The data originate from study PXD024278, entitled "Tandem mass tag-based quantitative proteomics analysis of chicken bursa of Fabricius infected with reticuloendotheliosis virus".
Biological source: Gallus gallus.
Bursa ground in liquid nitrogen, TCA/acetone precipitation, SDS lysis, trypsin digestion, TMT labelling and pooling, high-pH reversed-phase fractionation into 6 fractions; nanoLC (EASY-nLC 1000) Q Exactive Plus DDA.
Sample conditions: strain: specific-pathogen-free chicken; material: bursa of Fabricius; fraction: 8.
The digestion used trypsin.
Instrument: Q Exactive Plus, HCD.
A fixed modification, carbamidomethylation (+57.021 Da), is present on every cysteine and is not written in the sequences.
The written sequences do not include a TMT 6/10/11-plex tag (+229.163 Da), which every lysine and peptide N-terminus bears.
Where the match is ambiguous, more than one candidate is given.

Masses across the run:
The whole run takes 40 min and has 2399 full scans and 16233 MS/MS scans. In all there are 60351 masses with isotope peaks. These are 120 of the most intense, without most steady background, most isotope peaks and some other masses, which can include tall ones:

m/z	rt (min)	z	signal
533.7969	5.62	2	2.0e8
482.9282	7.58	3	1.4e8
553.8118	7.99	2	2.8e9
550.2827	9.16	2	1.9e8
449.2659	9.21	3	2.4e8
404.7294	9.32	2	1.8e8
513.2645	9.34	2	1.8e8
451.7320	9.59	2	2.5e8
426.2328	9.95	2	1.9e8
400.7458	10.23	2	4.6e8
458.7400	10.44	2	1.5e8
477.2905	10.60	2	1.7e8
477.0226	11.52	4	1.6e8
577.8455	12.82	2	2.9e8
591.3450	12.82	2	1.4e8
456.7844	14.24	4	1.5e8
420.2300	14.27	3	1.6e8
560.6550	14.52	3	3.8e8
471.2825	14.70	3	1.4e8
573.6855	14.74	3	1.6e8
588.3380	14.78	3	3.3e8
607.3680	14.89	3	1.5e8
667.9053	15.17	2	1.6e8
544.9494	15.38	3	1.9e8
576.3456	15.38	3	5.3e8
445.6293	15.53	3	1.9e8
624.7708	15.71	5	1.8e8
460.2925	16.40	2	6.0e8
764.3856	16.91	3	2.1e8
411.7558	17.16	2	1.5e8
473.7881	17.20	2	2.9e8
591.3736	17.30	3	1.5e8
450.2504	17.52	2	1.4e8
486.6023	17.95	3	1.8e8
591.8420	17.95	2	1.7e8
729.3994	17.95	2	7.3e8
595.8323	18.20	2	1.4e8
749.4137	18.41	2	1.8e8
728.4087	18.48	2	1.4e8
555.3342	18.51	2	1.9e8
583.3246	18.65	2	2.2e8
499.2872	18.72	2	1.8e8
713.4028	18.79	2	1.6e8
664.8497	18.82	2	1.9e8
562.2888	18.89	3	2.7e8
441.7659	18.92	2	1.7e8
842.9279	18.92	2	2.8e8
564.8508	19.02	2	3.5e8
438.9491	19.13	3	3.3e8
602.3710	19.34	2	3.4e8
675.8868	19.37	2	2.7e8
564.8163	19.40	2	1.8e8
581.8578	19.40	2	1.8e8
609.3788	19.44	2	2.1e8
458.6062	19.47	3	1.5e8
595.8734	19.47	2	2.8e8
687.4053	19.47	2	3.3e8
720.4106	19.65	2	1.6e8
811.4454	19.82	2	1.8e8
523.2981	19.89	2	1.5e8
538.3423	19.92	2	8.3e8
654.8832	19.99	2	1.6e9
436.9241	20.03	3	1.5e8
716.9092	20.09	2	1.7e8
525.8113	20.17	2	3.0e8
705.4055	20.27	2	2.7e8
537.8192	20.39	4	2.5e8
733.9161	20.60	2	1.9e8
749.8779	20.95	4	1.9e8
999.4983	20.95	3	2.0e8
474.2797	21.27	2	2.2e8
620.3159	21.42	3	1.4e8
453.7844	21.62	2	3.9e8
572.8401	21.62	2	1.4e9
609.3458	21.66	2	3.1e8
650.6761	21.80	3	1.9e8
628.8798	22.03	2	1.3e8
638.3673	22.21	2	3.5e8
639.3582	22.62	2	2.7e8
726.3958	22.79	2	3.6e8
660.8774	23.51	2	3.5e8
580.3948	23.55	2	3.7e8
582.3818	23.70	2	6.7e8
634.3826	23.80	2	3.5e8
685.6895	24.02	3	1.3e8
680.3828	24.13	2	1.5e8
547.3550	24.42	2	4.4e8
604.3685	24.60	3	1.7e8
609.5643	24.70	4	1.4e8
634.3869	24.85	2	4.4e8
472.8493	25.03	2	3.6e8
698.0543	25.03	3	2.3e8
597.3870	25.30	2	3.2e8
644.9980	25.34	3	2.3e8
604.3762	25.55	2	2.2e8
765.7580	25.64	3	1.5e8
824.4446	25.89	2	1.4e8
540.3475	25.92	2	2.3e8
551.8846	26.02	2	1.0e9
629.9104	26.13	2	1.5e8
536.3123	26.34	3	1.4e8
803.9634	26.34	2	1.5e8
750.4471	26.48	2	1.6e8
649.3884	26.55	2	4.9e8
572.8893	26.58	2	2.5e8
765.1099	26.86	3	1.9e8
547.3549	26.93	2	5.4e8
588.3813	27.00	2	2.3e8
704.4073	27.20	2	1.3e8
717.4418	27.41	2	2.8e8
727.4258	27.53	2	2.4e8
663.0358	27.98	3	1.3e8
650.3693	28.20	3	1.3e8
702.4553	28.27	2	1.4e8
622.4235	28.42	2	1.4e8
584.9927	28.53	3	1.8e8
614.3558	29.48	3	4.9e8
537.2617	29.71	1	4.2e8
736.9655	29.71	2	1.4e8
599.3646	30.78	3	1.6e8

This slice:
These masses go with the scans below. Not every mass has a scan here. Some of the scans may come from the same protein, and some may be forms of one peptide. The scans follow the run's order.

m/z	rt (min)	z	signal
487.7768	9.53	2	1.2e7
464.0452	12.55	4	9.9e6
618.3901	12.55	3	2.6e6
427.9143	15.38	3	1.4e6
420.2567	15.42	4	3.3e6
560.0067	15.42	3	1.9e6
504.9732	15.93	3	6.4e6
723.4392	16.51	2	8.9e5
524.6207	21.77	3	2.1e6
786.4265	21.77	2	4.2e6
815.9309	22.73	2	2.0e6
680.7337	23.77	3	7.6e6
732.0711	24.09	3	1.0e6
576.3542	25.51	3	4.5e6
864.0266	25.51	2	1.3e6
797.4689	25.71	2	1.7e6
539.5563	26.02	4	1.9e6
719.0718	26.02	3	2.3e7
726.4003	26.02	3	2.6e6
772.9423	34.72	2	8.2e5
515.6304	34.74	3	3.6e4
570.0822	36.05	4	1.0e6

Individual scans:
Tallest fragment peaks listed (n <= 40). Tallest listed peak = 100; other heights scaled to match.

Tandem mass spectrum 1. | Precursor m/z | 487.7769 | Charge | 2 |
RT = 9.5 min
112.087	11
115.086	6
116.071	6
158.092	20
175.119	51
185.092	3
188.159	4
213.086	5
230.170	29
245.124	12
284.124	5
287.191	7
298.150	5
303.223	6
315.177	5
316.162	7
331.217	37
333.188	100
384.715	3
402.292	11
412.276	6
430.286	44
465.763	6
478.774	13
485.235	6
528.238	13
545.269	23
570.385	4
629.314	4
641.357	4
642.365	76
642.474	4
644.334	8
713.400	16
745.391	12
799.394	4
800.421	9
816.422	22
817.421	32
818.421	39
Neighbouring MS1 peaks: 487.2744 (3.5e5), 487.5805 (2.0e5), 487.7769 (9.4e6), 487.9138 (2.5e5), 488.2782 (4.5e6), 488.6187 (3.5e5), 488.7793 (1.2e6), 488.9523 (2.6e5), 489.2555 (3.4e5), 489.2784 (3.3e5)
First choice: TVPDASR [high, 98%]
Identified fragments:
112.087	11 Imm-R-NH3
115.086	6 unassigned
116.071	6 unassigned
158.092	20 y1-NH3
175.119	51 y1
185.092	3 int. PD-CO
188.159	4 unassigned
213.086	5 int. PD
230.170	29 intact tag
245.124	12 y2-NH3
284.124	5 int. PDA
287.191	7 unassigned
298.150	5 unassigned
303.223	6 a1
315.177	5 y3-H2O
316.162	7 y3-NH3
331.217	37 b1
333.188	100 y3
384.715	3 unassigned
402.292	11 a2
412.276	6 b2-H2O
430.286	44 b2
465.763	6 unassigned
478.774	13 precursor-H2O++
485.235	6 unassigned
528.238	13 y5-NH3
545.269	23 y5
570.385	4 unassigned
629.314	4 unassigned
641.357	4 unassigned
642.365	76 b4
642.474	4 unassigned
644.334	8 y6
713.400	16 b5
745.391	12 unassigned
799.394	4 unassigned
800.421	9 unassigned
816.422	22 unassigned
817.421	32 unassigned
818.421	39 unassigned

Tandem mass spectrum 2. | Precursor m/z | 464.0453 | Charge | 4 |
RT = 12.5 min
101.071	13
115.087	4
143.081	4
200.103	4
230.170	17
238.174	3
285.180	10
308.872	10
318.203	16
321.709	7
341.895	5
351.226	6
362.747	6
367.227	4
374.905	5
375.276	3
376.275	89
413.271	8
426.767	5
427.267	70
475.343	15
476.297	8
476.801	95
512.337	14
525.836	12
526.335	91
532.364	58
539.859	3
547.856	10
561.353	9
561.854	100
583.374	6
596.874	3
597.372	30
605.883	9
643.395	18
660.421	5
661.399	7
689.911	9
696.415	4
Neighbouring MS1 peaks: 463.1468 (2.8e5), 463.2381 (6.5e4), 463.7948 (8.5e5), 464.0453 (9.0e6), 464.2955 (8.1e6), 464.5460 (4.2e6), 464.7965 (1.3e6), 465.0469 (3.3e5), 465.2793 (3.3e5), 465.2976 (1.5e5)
First choice: HKEVVAAQGVK [high, 99%]
Identified fragments:
101.071	13 Imm-Q
115.087	4 int. AA-CO
143.081	4 int. AA
200.103	4 int. AQ
230.170	17 intact tag
238.174	3 y2++
285.180	10 b3+++
308.872	10 unassigned
318.203	16 b4+++
321.709	7 unassigned
341.895	5 unassigned
351.226	6 b5+++
362.747	6 b2++
367.227	4 b1
374.905	5 b6+++
375.276	3 unassigned
376.275	89 y1
413.271	8 unassigned
426.767	5 unassigned
427.267	70 b3++
475.343	15 y2
476.297	8 unassigned
476.801	95 b4++
512.337	14 unassigned
525.836	12 unassigned
526.335	91 b5++
532.364	58 y3
539.859	3 unassigned
547.856	10 unassigned
561.353	9 unassigned
561.854	100 b6++
583.374	6 unassigned
596.874	3 unassigned
597.372	30 b7++
605.883	9 unassigned
643.395	18 y4-NH3
660.421	5 y4
661.399	7 b8++
689.911	9 b9++
696.415	4 unassigned

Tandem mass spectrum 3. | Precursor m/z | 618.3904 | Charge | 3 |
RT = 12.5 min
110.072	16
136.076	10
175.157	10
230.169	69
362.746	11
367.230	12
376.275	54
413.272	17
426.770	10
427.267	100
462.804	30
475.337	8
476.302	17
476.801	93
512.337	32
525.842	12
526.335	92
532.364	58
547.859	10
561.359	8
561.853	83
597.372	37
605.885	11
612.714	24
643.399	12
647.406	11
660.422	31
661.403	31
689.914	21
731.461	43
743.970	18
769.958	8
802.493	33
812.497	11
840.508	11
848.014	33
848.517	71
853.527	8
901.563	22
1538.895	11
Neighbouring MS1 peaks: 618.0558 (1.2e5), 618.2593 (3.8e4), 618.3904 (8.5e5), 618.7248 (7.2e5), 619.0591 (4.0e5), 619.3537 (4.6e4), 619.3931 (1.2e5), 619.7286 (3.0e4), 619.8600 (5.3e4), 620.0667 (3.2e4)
The same neutral mass as scan 2, at another charge and at about the same time. The peaks in common include that scan's b5++, b6++, b7++, b8++, b9++, y1, y3 and y4.
First choice: HKEVVAAQGVK [high, 99%]
Identified fragments:
110.072	16 Imm-H
136.076	10 unassigned
175.157	10 unassigned
230.169	69 intact tag
362.746	11 b2++
367.230	12 b1
376.275	54 y1
413.272	17 unassigned
426.770	10 unassigned
427.267	100 b3++
462.804	30 unassigned
475.337	8 unassigned
476.302	17 unassigned
476.801	93 b4++
512.337	32 unassigned
525.842	12 unassigned
526.335	92 b5++
532.364	58 y3
547.859	10 unassigned
561.359	8 unassigned
561.853	83 b6++
597.372	37 b7++
605.885	11 unassigned
612.714	24 precursor-NH3+++
643.399	12 y4-NH3
647.406	11 unassigned
660.422	31 y4
661.403	31 b8++
689.914	21 b9++
731.461	43 y5
743.970	18 y10++
769.958	8 unassigned
802.493	33 y6
812.497	11 unassigned
840.508	11 unassigned
848.014	33 unassigned
848.517	71 unassigned
853.527	8 b3
901.563	22 y7
1538.895	11 unassigned

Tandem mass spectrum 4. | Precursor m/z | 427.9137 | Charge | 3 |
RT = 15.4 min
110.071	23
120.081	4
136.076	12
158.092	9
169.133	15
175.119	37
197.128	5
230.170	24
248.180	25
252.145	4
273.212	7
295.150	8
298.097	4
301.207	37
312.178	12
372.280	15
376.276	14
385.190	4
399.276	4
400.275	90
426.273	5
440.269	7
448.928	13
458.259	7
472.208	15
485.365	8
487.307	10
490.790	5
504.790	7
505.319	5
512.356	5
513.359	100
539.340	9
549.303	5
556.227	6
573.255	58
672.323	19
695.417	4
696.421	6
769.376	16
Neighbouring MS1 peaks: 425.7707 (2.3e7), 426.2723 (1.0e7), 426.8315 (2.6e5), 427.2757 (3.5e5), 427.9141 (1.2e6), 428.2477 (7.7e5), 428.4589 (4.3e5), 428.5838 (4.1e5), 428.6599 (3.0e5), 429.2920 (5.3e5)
First choice: AVLPVTCHR [high, 99%]
Identified fragments:
110.071	23 Imm-H
120.081	4 unassigned
136.076	12 unassigned
158.092	9 y1-NH3
169.133	15 int. PV-CO
175.119	37 y1
197.128	5 int. PV
230.170	24 intact tag
248.180	25 unassigned
252.145	4 unassigned
273.212	7 a1
295.150	8 y2-NH3
298.097	4 int. CH
301.207	37 b1
312.178	12 y2
372.280	15 a2
376.276	14 unassigned
385.190	4 y6++
399.276	4 unassigned
400.275	90 b2
426.273	5 unassigned
440.269	7 unassigned
448.928	13 unassigned
458.259	7 unassigned
472.208	15 y3
485.365	8 a3
487.307	10 unassigned
490.790	5 unassigned
504.790	7 unassigned
505.319	5 unassigned
512.356	5 unassigned
513.359	100 b3
539.340	9 unassigned
549.303	5 unassigned
556.227	6 y4-NH3
573.255	58 y4
672.323	19 y5
695.417	4 unassigned
696.421	6 unassigned
769.376	16 y6

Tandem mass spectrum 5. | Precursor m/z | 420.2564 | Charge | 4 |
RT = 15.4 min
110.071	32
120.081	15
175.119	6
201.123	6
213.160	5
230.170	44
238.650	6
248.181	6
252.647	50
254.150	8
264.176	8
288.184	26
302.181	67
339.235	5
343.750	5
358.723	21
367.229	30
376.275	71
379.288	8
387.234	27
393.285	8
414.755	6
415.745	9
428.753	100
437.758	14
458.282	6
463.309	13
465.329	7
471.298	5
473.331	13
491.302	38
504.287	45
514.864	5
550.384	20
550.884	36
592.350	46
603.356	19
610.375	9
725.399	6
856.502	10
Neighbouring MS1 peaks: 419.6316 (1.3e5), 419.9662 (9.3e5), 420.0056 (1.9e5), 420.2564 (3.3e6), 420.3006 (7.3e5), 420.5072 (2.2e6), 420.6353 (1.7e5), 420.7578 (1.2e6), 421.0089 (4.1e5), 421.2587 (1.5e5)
First choice: HHVLGTIVTDK [high, 99%]
Identified fragments:
110.071	32 Imm-H
120.081	15 unassigned
175.119	6 unassigned
201.123	6 int. VT
213.160	5 int. VL
230.170	44 intact tag
238.650	6 unassigned
248.181	6 unassigned
252.647	50 b2++
254.150	8 unassigned
264.176	8 unassigned
288.184	26 unassigned
302.181	67 b3++
339.235	5 a1
343.750	5 unassigned
358.723	21 b4++
367.229	30 b1
376.275	71 y1
379.288	8 unassigned
387.234	27 b5++
393.285	8 unassigned
414.755	6 unassigned
415.745	9 unassigned
428.753	100 b6-H2O++
437.758	14 b6++
458.282	6 unassigned
463.309	13 unassigned
465.329	7 unassigned
471.298	5 unassigned
473.331	13 unassigned
491.302	38 y2
504.287	45 b2
514.864	5 unassigned
550.384	20 unassigned
550.884	36 unassigned
592.350	46 y3
603.356	19 b3
610.375	9 unassigned
725.399	6 unassigned
856.502	10 b6-H2O

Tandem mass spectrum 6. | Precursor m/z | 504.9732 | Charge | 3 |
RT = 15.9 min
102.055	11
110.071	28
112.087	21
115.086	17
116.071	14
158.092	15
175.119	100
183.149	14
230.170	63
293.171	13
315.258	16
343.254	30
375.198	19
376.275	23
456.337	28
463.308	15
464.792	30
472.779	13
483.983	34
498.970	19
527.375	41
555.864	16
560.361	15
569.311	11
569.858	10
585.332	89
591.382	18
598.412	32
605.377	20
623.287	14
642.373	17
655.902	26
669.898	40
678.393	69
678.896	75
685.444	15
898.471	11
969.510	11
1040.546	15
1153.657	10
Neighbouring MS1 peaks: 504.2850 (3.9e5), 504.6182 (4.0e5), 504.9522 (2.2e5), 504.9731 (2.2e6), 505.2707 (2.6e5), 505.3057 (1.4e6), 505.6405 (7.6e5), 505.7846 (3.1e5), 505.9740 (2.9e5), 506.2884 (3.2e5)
First choice: IIAASSRPIAER [high, 99%]
Identified fragments:
102.055	11 Imm-E
110.071	28 unassigned
112.087	21 Imm-R-NH3
115.086	17 unassigned
116.071	14 unassigned
158.092	15 y1-NH3
175.119	100 y1
183.149	14 unassigned
230.170	63 intact tag
293.171	13 y5++
315.258	16 a1
343.254	30 b1
375.198	19 y3
376.275	23 unassigned
456.337	28 b2
463.308	15 unassigned
464.792	30 b7++
472.779	13 unassigned
483.983	34 unassigned
498.970	19 precursor-H2O+++
527.375	41 b3
555.864	16 unassigned
560.361	15 unassigned
569.311	11 unassigned
569.858	10 b9++
585.332	89 y5
591.382	18 unassigned
598.412	32 b4
605.377	20 b10++
623.287	14 unassigned
642.373	17 unassigned
655.902	26 unassigned
669.898	40 b11++
678.393	69 unassigned
678.896	75 unassigned
685.444	15 b5
898.471	11 y8-NH3
969.510	11 y9-NH3
1040.546	15 y10-NH3
1153.657	10 unassigned

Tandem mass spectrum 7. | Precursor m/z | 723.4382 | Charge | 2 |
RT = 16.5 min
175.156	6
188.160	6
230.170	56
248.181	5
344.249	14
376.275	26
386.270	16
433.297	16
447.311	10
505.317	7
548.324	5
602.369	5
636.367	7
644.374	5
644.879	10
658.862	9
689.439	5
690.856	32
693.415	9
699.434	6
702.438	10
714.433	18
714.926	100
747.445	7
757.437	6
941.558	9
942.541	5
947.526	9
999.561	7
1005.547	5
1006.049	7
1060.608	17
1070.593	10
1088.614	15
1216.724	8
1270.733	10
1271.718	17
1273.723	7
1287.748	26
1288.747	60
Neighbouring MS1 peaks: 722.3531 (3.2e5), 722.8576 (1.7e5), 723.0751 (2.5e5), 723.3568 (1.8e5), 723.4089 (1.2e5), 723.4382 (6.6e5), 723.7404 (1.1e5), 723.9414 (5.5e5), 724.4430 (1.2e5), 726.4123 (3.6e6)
First choice: RLEELEAK [low, 60%] or RLAELEEK [very low, 5%]
The fragments do not clearly separate these candidates.
Identified fragments (best match):
175.156	6 unassigned
188.160	6 unassigned
230.170	56 intact tag
248.181	5 unassigned
344.249	14 unassigned
376.275	26 y1
386.270	16 b1
433.297	16 unassigned
447.311	10 y2
505.317	7 unassigned
548.324	5 unassigned
602.369	5 unassigned
636.367	7 unassigned
644.374	5 unassigned
644.879	10 unassigned
658.862	9 unassigned
689.439	5 y4
690.856	32 unassigned
693.415	9 unassigned
699.434	6 unassigned
702.438	10 unassigned
714.433	18 precursor-H2O++
714.926	100 precursor-NH3++
747.445	7 unassigned
757.437	6 b4
941.558	9 unassigned
942.541	5 unassigned
947.526	9 y6
999.561	7 b6
1005.547	5 unassigned
1006.049	7 unassigned
1060.608	17 y7
1070.593	10 b7
1088.614	15 unassigned
1216.724	8 unassigned
1270.733	10 unassigned
1271.718	17 unassigned
1273.723	7 unassigned
1287.748	26 unassigned
1288.747	60 unassigned

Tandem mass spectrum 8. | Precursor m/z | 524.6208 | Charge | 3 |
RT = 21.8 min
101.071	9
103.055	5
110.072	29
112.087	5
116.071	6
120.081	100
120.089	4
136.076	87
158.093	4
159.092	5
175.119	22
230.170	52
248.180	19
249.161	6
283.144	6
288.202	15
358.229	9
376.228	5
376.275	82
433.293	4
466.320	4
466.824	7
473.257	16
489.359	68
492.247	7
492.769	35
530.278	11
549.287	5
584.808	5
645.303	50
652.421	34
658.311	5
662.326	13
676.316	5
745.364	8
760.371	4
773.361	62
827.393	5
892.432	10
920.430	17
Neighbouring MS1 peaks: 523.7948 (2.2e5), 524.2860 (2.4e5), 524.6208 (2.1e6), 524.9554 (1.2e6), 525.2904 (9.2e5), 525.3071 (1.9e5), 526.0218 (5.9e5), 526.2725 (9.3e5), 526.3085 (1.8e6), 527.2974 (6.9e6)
First choice: QDGDQFYIK [high, 99%]
Identified fragments:
101.071	9 Imm-Q
103.055	5 unassigned
110.072	29 unassigned
112.087	5 unassigned
116.071	6 unassigned
120.081	100 Imm-F
120.089	4 unassigned
136.076	87 Imm-Y
158.093	4 unassigned
159.092	5 unassigned
175.119	22 unassigned
230.170	52 intact tag
248.180	19 unassigned
249.161	6 unassigned
283.144	6 unassigned
288.202	15 unassigned
358.229	9 b1
376.228	5 unassigned
376.275	82 y1
433.293	4 unassigned
466.320	4 unassigned
466.824	7 unassigned
473.257	16 b2
489.359	68 y2
492.247	7 unassigned
492.769	35 unassigned
530.278	11 b3
549.287	5 unassigned
584.808	5 unassigned
645.303	50 b4
652.421	34 y3
658.311	5 unassigned
662.326	13 unassigned
676.316	5 unassigned
745.364	8 a5
760.371	4 unassigned
773.361	62 b5
827.393	5 unassigned
892.432	10 a6
920.430	17 b6

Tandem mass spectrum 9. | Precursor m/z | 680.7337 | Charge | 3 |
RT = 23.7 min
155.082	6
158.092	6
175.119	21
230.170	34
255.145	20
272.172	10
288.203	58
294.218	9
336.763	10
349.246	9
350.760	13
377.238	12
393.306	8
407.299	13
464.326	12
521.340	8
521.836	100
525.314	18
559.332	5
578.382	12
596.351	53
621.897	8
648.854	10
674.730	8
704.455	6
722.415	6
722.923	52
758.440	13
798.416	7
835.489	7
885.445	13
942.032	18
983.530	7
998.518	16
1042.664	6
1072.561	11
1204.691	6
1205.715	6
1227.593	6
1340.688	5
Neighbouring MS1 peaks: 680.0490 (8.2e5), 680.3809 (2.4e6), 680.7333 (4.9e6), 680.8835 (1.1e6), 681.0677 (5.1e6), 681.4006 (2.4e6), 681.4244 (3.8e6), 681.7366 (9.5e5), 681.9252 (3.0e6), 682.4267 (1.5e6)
First choice: KILNDLSSDAPGVPR [high, 99%]
Identified fragments:
155.082	6 int. PG
158.092	6 y1-NH3
175.119	21 y1
230.170	34 intact tag
255.145	20 y2-NH3
272.172	10 y2
288.203	58 unassigned
294.218	9 b1++
336.763	10 unassigned
349.246	9 unassigned
350.760	13 b2++
377.238	12 unassigned
393.306	8 unassigned
407.299	13 b3++
464.326	12 b4++
521.340	8 unassigned
521.836	100 b5++
525.314	18 y5
559.332	5 unassigned
578.382	12 b6++
596.351	53 y6
621.897	8 b7++
648.854	10 unassigned
674.730	8 precursor-H2O+++
704.455	6 unassigned
722.415	6 unassigned
722.923	52 b9++
758.440	13 b10++
798.416	7 y8
835.489	7 b12++
885.445	13 y9
942.032	18 unassigned
983.530	7 unassigned
998.518	16 y10
1042.664	6 b5
1072.561	11 unassigned
1204.691	6 unassigned
1205.715	6 unassigned
1227.593	6 y12
1340.688	5 y13

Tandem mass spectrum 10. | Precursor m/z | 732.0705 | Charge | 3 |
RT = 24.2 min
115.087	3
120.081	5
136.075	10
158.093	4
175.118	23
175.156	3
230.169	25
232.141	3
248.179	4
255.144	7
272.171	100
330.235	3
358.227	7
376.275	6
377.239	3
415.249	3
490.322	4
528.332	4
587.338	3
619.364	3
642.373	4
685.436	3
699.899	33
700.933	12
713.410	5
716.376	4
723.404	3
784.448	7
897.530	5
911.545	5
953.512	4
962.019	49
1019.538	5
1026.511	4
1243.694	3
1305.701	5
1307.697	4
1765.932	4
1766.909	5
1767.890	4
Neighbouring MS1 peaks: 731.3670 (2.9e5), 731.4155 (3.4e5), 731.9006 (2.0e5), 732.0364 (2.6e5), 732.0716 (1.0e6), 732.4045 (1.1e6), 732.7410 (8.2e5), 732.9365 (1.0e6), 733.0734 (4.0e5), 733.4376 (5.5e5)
First choice: QGLNAALFYENKDPR [high, 99%]
Identified fragments:
115.087	3 unassigned
120.081	5 Imm-F
136.075	10 Imm-Y
158.093	4 y1-NH3
175.118	23 y1
175.156	3 unassigned
230.169	25 intact tag
232.141	3 unassigned
248.179	4 unassigned
255.144	7 y2-NH3
272.171	100 y2
330.235	3 a1
358.227	7 b1
376.275	6 unassigned
377.239	3 unassigned
415.249	3 b2
490.322	4 unassigned
528.332	4 b3
587.338	3 unassigned
619.364	3 unassigned
642.373	4 b4
685.436	3 unassigned
699.899	33 unassigned
700.933	12 unassigned
713.410	5 b5
716.376	4 int. ENKD
723.404	3 unassigned
784.448	7 b6
897.530	5 b7
911.545	5 unassigned
953.512	4 b13-NH3++
962.019	49 b13++
1019.538	5 unassigned
1026.511	4 unassigned
1243.694	3 unassigned
1305.701	5 unassigned
1307.697	4 unassigned
1765.932	4 unassigned
1766.909	5 unassigned
1767.890	4 unassigned

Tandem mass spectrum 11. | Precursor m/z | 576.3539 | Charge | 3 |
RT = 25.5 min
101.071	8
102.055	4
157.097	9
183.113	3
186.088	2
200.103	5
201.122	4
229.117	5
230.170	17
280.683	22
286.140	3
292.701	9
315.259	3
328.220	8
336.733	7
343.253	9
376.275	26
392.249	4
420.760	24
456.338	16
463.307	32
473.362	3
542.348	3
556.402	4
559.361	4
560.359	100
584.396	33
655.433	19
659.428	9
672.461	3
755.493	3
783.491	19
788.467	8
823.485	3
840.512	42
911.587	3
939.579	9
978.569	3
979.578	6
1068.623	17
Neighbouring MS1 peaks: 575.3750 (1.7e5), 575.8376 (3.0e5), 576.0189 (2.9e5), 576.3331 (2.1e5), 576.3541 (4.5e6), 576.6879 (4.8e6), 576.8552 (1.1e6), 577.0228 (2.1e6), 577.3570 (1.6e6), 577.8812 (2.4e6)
First choice: LLQAQGVEVPSK [high, 99%]
Identified fragments:
101.071	8 Imm-Q
102.055	4 Imm-E
157.097	9 int. GV
183.113	3 unassigned
186.088	2 int. QG
200.103	5 int. QA
201.122	4 int. VE-CO
229.117	5 int. VE
230.170	17 intact tag
280.683	22 y3++
286.140	3 int. GVE
292.701	9 unassigned
315.259	3 a1
328.220	8 unassigned
336.733	7 unassigned
343.253	9 b1
376.275	26 y1
392.249	4 unassigned
420.760	24 unassigned
456.338	16 b2
463.307	32 y2
473.362	3 unassigned
542.348	3 y3-H2O
556.402	4 a3
559.361	4 unassigned
560.359	100 y3
584.396	33 b3
655.433	19 b4
659.428	9 y4
672.461	3 unassigned
755.493	3 a5
783.491	19 b5
788.467	8 y5
823.485	3 b6-NH3
840.512	42 b6
911.587	3 a7
939.579	9 b7
978.569	3 unassigned
979.578	6 unassigned
1068.623	17 b8

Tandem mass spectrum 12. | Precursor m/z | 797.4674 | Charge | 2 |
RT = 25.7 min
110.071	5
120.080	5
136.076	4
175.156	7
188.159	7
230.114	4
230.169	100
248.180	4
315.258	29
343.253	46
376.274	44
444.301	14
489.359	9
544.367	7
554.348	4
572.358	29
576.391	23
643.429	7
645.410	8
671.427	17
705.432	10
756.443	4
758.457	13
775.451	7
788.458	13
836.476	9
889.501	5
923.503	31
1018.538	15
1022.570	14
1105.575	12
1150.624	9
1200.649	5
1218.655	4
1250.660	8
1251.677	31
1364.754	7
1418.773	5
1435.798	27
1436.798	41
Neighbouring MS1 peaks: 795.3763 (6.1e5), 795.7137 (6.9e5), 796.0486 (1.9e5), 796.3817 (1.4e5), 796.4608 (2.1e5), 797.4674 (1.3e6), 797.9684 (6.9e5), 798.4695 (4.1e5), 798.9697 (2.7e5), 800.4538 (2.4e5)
First choice: ITQVSMESLK [high, 99%]
Identified fragments:
110.071	5 unassigned
120.080	5 unassigned
136.076	4 unassigned
175.156	7 unassigned
188.159	7 unassigned
230.114	4 int. TQ
230.169	100 intact tag
248.180	4 unassigned
315.258	29 a1
343.253	46 b1
376.274	44 y1
444.301	14 b2
489.359	9 y2
544.367	7 a3
554.348	4 b3-H2O
572.358	29 b3
576.391	23 y3
643.429	7 a4
645.410	8 unassigned
671.427	17 b4
705.432	10 y4
756.443	4 unassigned
758.457	13 b5
775.451	7 unassigned
788.458	13 precursor-H2O++
836.476	9 y5
889.501	5 b6
923.503	31 y6
1018.538	15 b7
1022.570	14 y7
1105.575	12 b8
1150.624	9 y8
1200.649	5 b9-H2O
1218.655	4 b9
1250.660	8 unassigned
1251.677	31 y9
1364.754	7 unassigned
1418.773	5 unassigned
1435.798	27 unassigned
1436.798	41 unassigned

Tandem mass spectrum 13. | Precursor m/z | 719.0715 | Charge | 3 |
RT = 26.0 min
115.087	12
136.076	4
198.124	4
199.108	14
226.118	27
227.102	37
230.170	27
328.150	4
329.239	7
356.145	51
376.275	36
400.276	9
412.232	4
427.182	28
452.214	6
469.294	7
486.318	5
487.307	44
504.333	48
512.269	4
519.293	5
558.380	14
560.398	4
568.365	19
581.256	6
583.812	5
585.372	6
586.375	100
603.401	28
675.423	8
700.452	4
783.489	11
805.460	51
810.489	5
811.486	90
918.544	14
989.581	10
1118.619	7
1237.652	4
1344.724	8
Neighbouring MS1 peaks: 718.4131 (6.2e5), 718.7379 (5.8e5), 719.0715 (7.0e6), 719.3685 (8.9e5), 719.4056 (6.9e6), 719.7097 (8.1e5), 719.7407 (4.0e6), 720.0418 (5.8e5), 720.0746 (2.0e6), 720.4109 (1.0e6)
First choice: VASVPQPEEALSDVQK [high, 99%]
Identified fragments:
115.087	12 unassigned
136.076	4 unassigned
198.124	4 int. PQ-CO
199.108	14 int. PE-CO
226.118	27 int. PQ
227.102	37 int. PE
230.170	27 intact tag
328.150	4 unassigned
329.239	7 b1
356.145	51 int. PEE
376.275	36 y1
400.276	9 b2
412.232	4 unassigned
427.182	28 int. PEEA
452.214	6 int. PQPE
469.294	7 b3-H2O
486.318	5 unassigned
487.307	44 b3
504.333	48 y2
512.269	4 unassigned
519.293	5 unassigned
558.380	14 a4
560.398	4 unassigned
568.365	19 b4-H2O
581.256	6 int. PQPEE
583.812	5 unassigned
585.372	6 unassigned
586.375	100 b4
603.401	28 y3
675.423	8 unassigned
700.452	4 unassigned
783.489	11 a6
805.460	51 y5
810.489	5 unassigned
811.486	90 b6
918.544	14 y6
989.581	10 y7
1118.619	7 y8
1237.652	4 b10
1344.724	8 y10

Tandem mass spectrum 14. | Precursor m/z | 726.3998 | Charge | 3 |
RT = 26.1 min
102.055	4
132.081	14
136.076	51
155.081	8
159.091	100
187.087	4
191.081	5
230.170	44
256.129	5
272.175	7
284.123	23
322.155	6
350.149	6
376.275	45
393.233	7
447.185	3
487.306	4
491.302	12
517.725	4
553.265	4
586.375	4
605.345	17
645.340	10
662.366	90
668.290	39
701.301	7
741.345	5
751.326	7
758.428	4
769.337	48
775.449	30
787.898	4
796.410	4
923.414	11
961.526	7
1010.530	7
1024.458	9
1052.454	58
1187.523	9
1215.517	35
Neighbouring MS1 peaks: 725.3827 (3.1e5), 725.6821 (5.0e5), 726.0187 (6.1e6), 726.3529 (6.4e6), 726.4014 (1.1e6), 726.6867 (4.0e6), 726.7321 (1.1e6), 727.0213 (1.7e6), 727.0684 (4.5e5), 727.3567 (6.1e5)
First choice: none found

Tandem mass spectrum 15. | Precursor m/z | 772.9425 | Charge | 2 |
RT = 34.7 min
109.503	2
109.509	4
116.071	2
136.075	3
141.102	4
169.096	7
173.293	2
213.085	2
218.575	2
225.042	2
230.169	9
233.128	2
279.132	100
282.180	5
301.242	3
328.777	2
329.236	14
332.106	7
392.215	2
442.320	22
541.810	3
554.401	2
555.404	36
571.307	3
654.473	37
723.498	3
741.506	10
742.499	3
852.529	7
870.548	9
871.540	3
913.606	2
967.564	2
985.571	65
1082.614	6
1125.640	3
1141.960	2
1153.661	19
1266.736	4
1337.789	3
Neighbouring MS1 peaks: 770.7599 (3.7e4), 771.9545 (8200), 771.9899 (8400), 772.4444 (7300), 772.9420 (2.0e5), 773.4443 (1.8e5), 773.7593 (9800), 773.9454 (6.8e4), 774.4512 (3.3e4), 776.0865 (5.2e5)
First choice: VLIVSEDPALPY [high, 99%]
Identified fragments:
109.503	2 unassigned
109.509	4 unassigned
116.071	2 unassigned
136.075	3 Imm-Y
141.102	4 int. PA-CO
169.096	7 int. PA
173.293	2 unassigned
213.085	2 int. DP
218.575	2 unassigned
225.042	2 unassigned
230.169	9 intact tag
233.128	2 unassigned
279.132	100 y2
282.180	5 int. PAL
301.242	3 a1
328.777	2 unassigned
329.236	14 b1
332.106	7 int. SED
392.215	2 y3
442.320	22 b2
541.810	3 unassigned
554.401	2 unassigned
555.404	36 b3
571.307	3 unassigned
654.473	37 b4
723.498	3 b5-H2O
741.506	10 b5
742.499	3 unassigned
852.529	7 b6-H2O
870.548	9 b6
871.540	3 unassigned
913.606	2 unassigned
967.564	2 b7-H2O
985.571	65 b7
1082.614	6 b8
1125.640	3 unassigned
1141.960	2 unassigned
1153.661	19 b9
1266.736	4 b10
1337.789	3 unassigned

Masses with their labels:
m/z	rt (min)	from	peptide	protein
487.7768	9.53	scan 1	TVPDASR	MTDH
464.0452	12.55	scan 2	HKEVVAAQGVK	EIF5B
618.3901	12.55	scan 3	HKEVVAAQGVK	EIF5B
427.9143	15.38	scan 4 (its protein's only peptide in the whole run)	AVLPVTCHR	DOCK7 (rests on one peptide)
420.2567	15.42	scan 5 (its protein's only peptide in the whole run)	HHVLGTIVTDK	PM5 (rests on one peptide)
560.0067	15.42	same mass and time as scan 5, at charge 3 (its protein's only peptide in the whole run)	HHVLGTIVTDK	PM5 (rests on one peptide)
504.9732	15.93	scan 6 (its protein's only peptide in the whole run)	IIAASSRPIAER	IMPA1 (rests on one peptide)
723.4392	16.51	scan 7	RLEELEAK (uncertain)	EIF5B, if the peptide is right
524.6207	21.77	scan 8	QDGDQFYIK	CRABP1
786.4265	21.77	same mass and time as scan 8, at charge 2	QDGDQFYIK	CRABP1
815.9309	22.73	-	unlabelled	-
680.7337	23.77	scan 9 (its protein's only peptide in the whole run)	KILNDLSSDAPGVPR	CREB1 (rests on one peptide)
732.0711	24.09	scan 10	QGLNAALFYENKDPR	EIF5B
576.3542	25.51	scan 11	LLQAQGVEVPSK	EIF5B
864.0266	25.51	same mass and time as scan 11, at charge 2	LLQAQGVEVPSK	EIF5B
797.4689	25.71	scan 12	ITQVSMESLK	EXOC2
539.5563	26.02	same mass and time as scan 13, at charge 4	VASVPQPEEALSDVQK	MTDH
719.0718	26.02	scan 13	VASVPQPEEALSDVQK	MTDH
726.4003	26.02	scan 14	unlabelled	-
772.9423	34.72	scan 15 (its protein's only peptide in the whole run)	VLIVSEDPALPY	AIFM1 (rests on one peptide)
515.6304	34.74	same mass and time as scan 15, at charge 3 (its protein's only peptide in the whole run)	VLIVSEDPALPY	AIFM1 (rests on one peptide)
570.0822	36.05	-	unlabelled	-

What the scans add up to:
- Scans 1 and 13: 2 peptides of Metadherin (MTDH, A0A8V0YA02). These scans cover residues 179-185 and 450-465 of its 620 residues.
- Scans 2, 3, 10 and 11: 3 peptides of Eukaryotic translation initiation factor 5B (EIF5B, A0A8V0YTY9). These scans cover residues 435-446, 818-832 and 939-949 of its 1237 residues. Scan 7 may belong here too.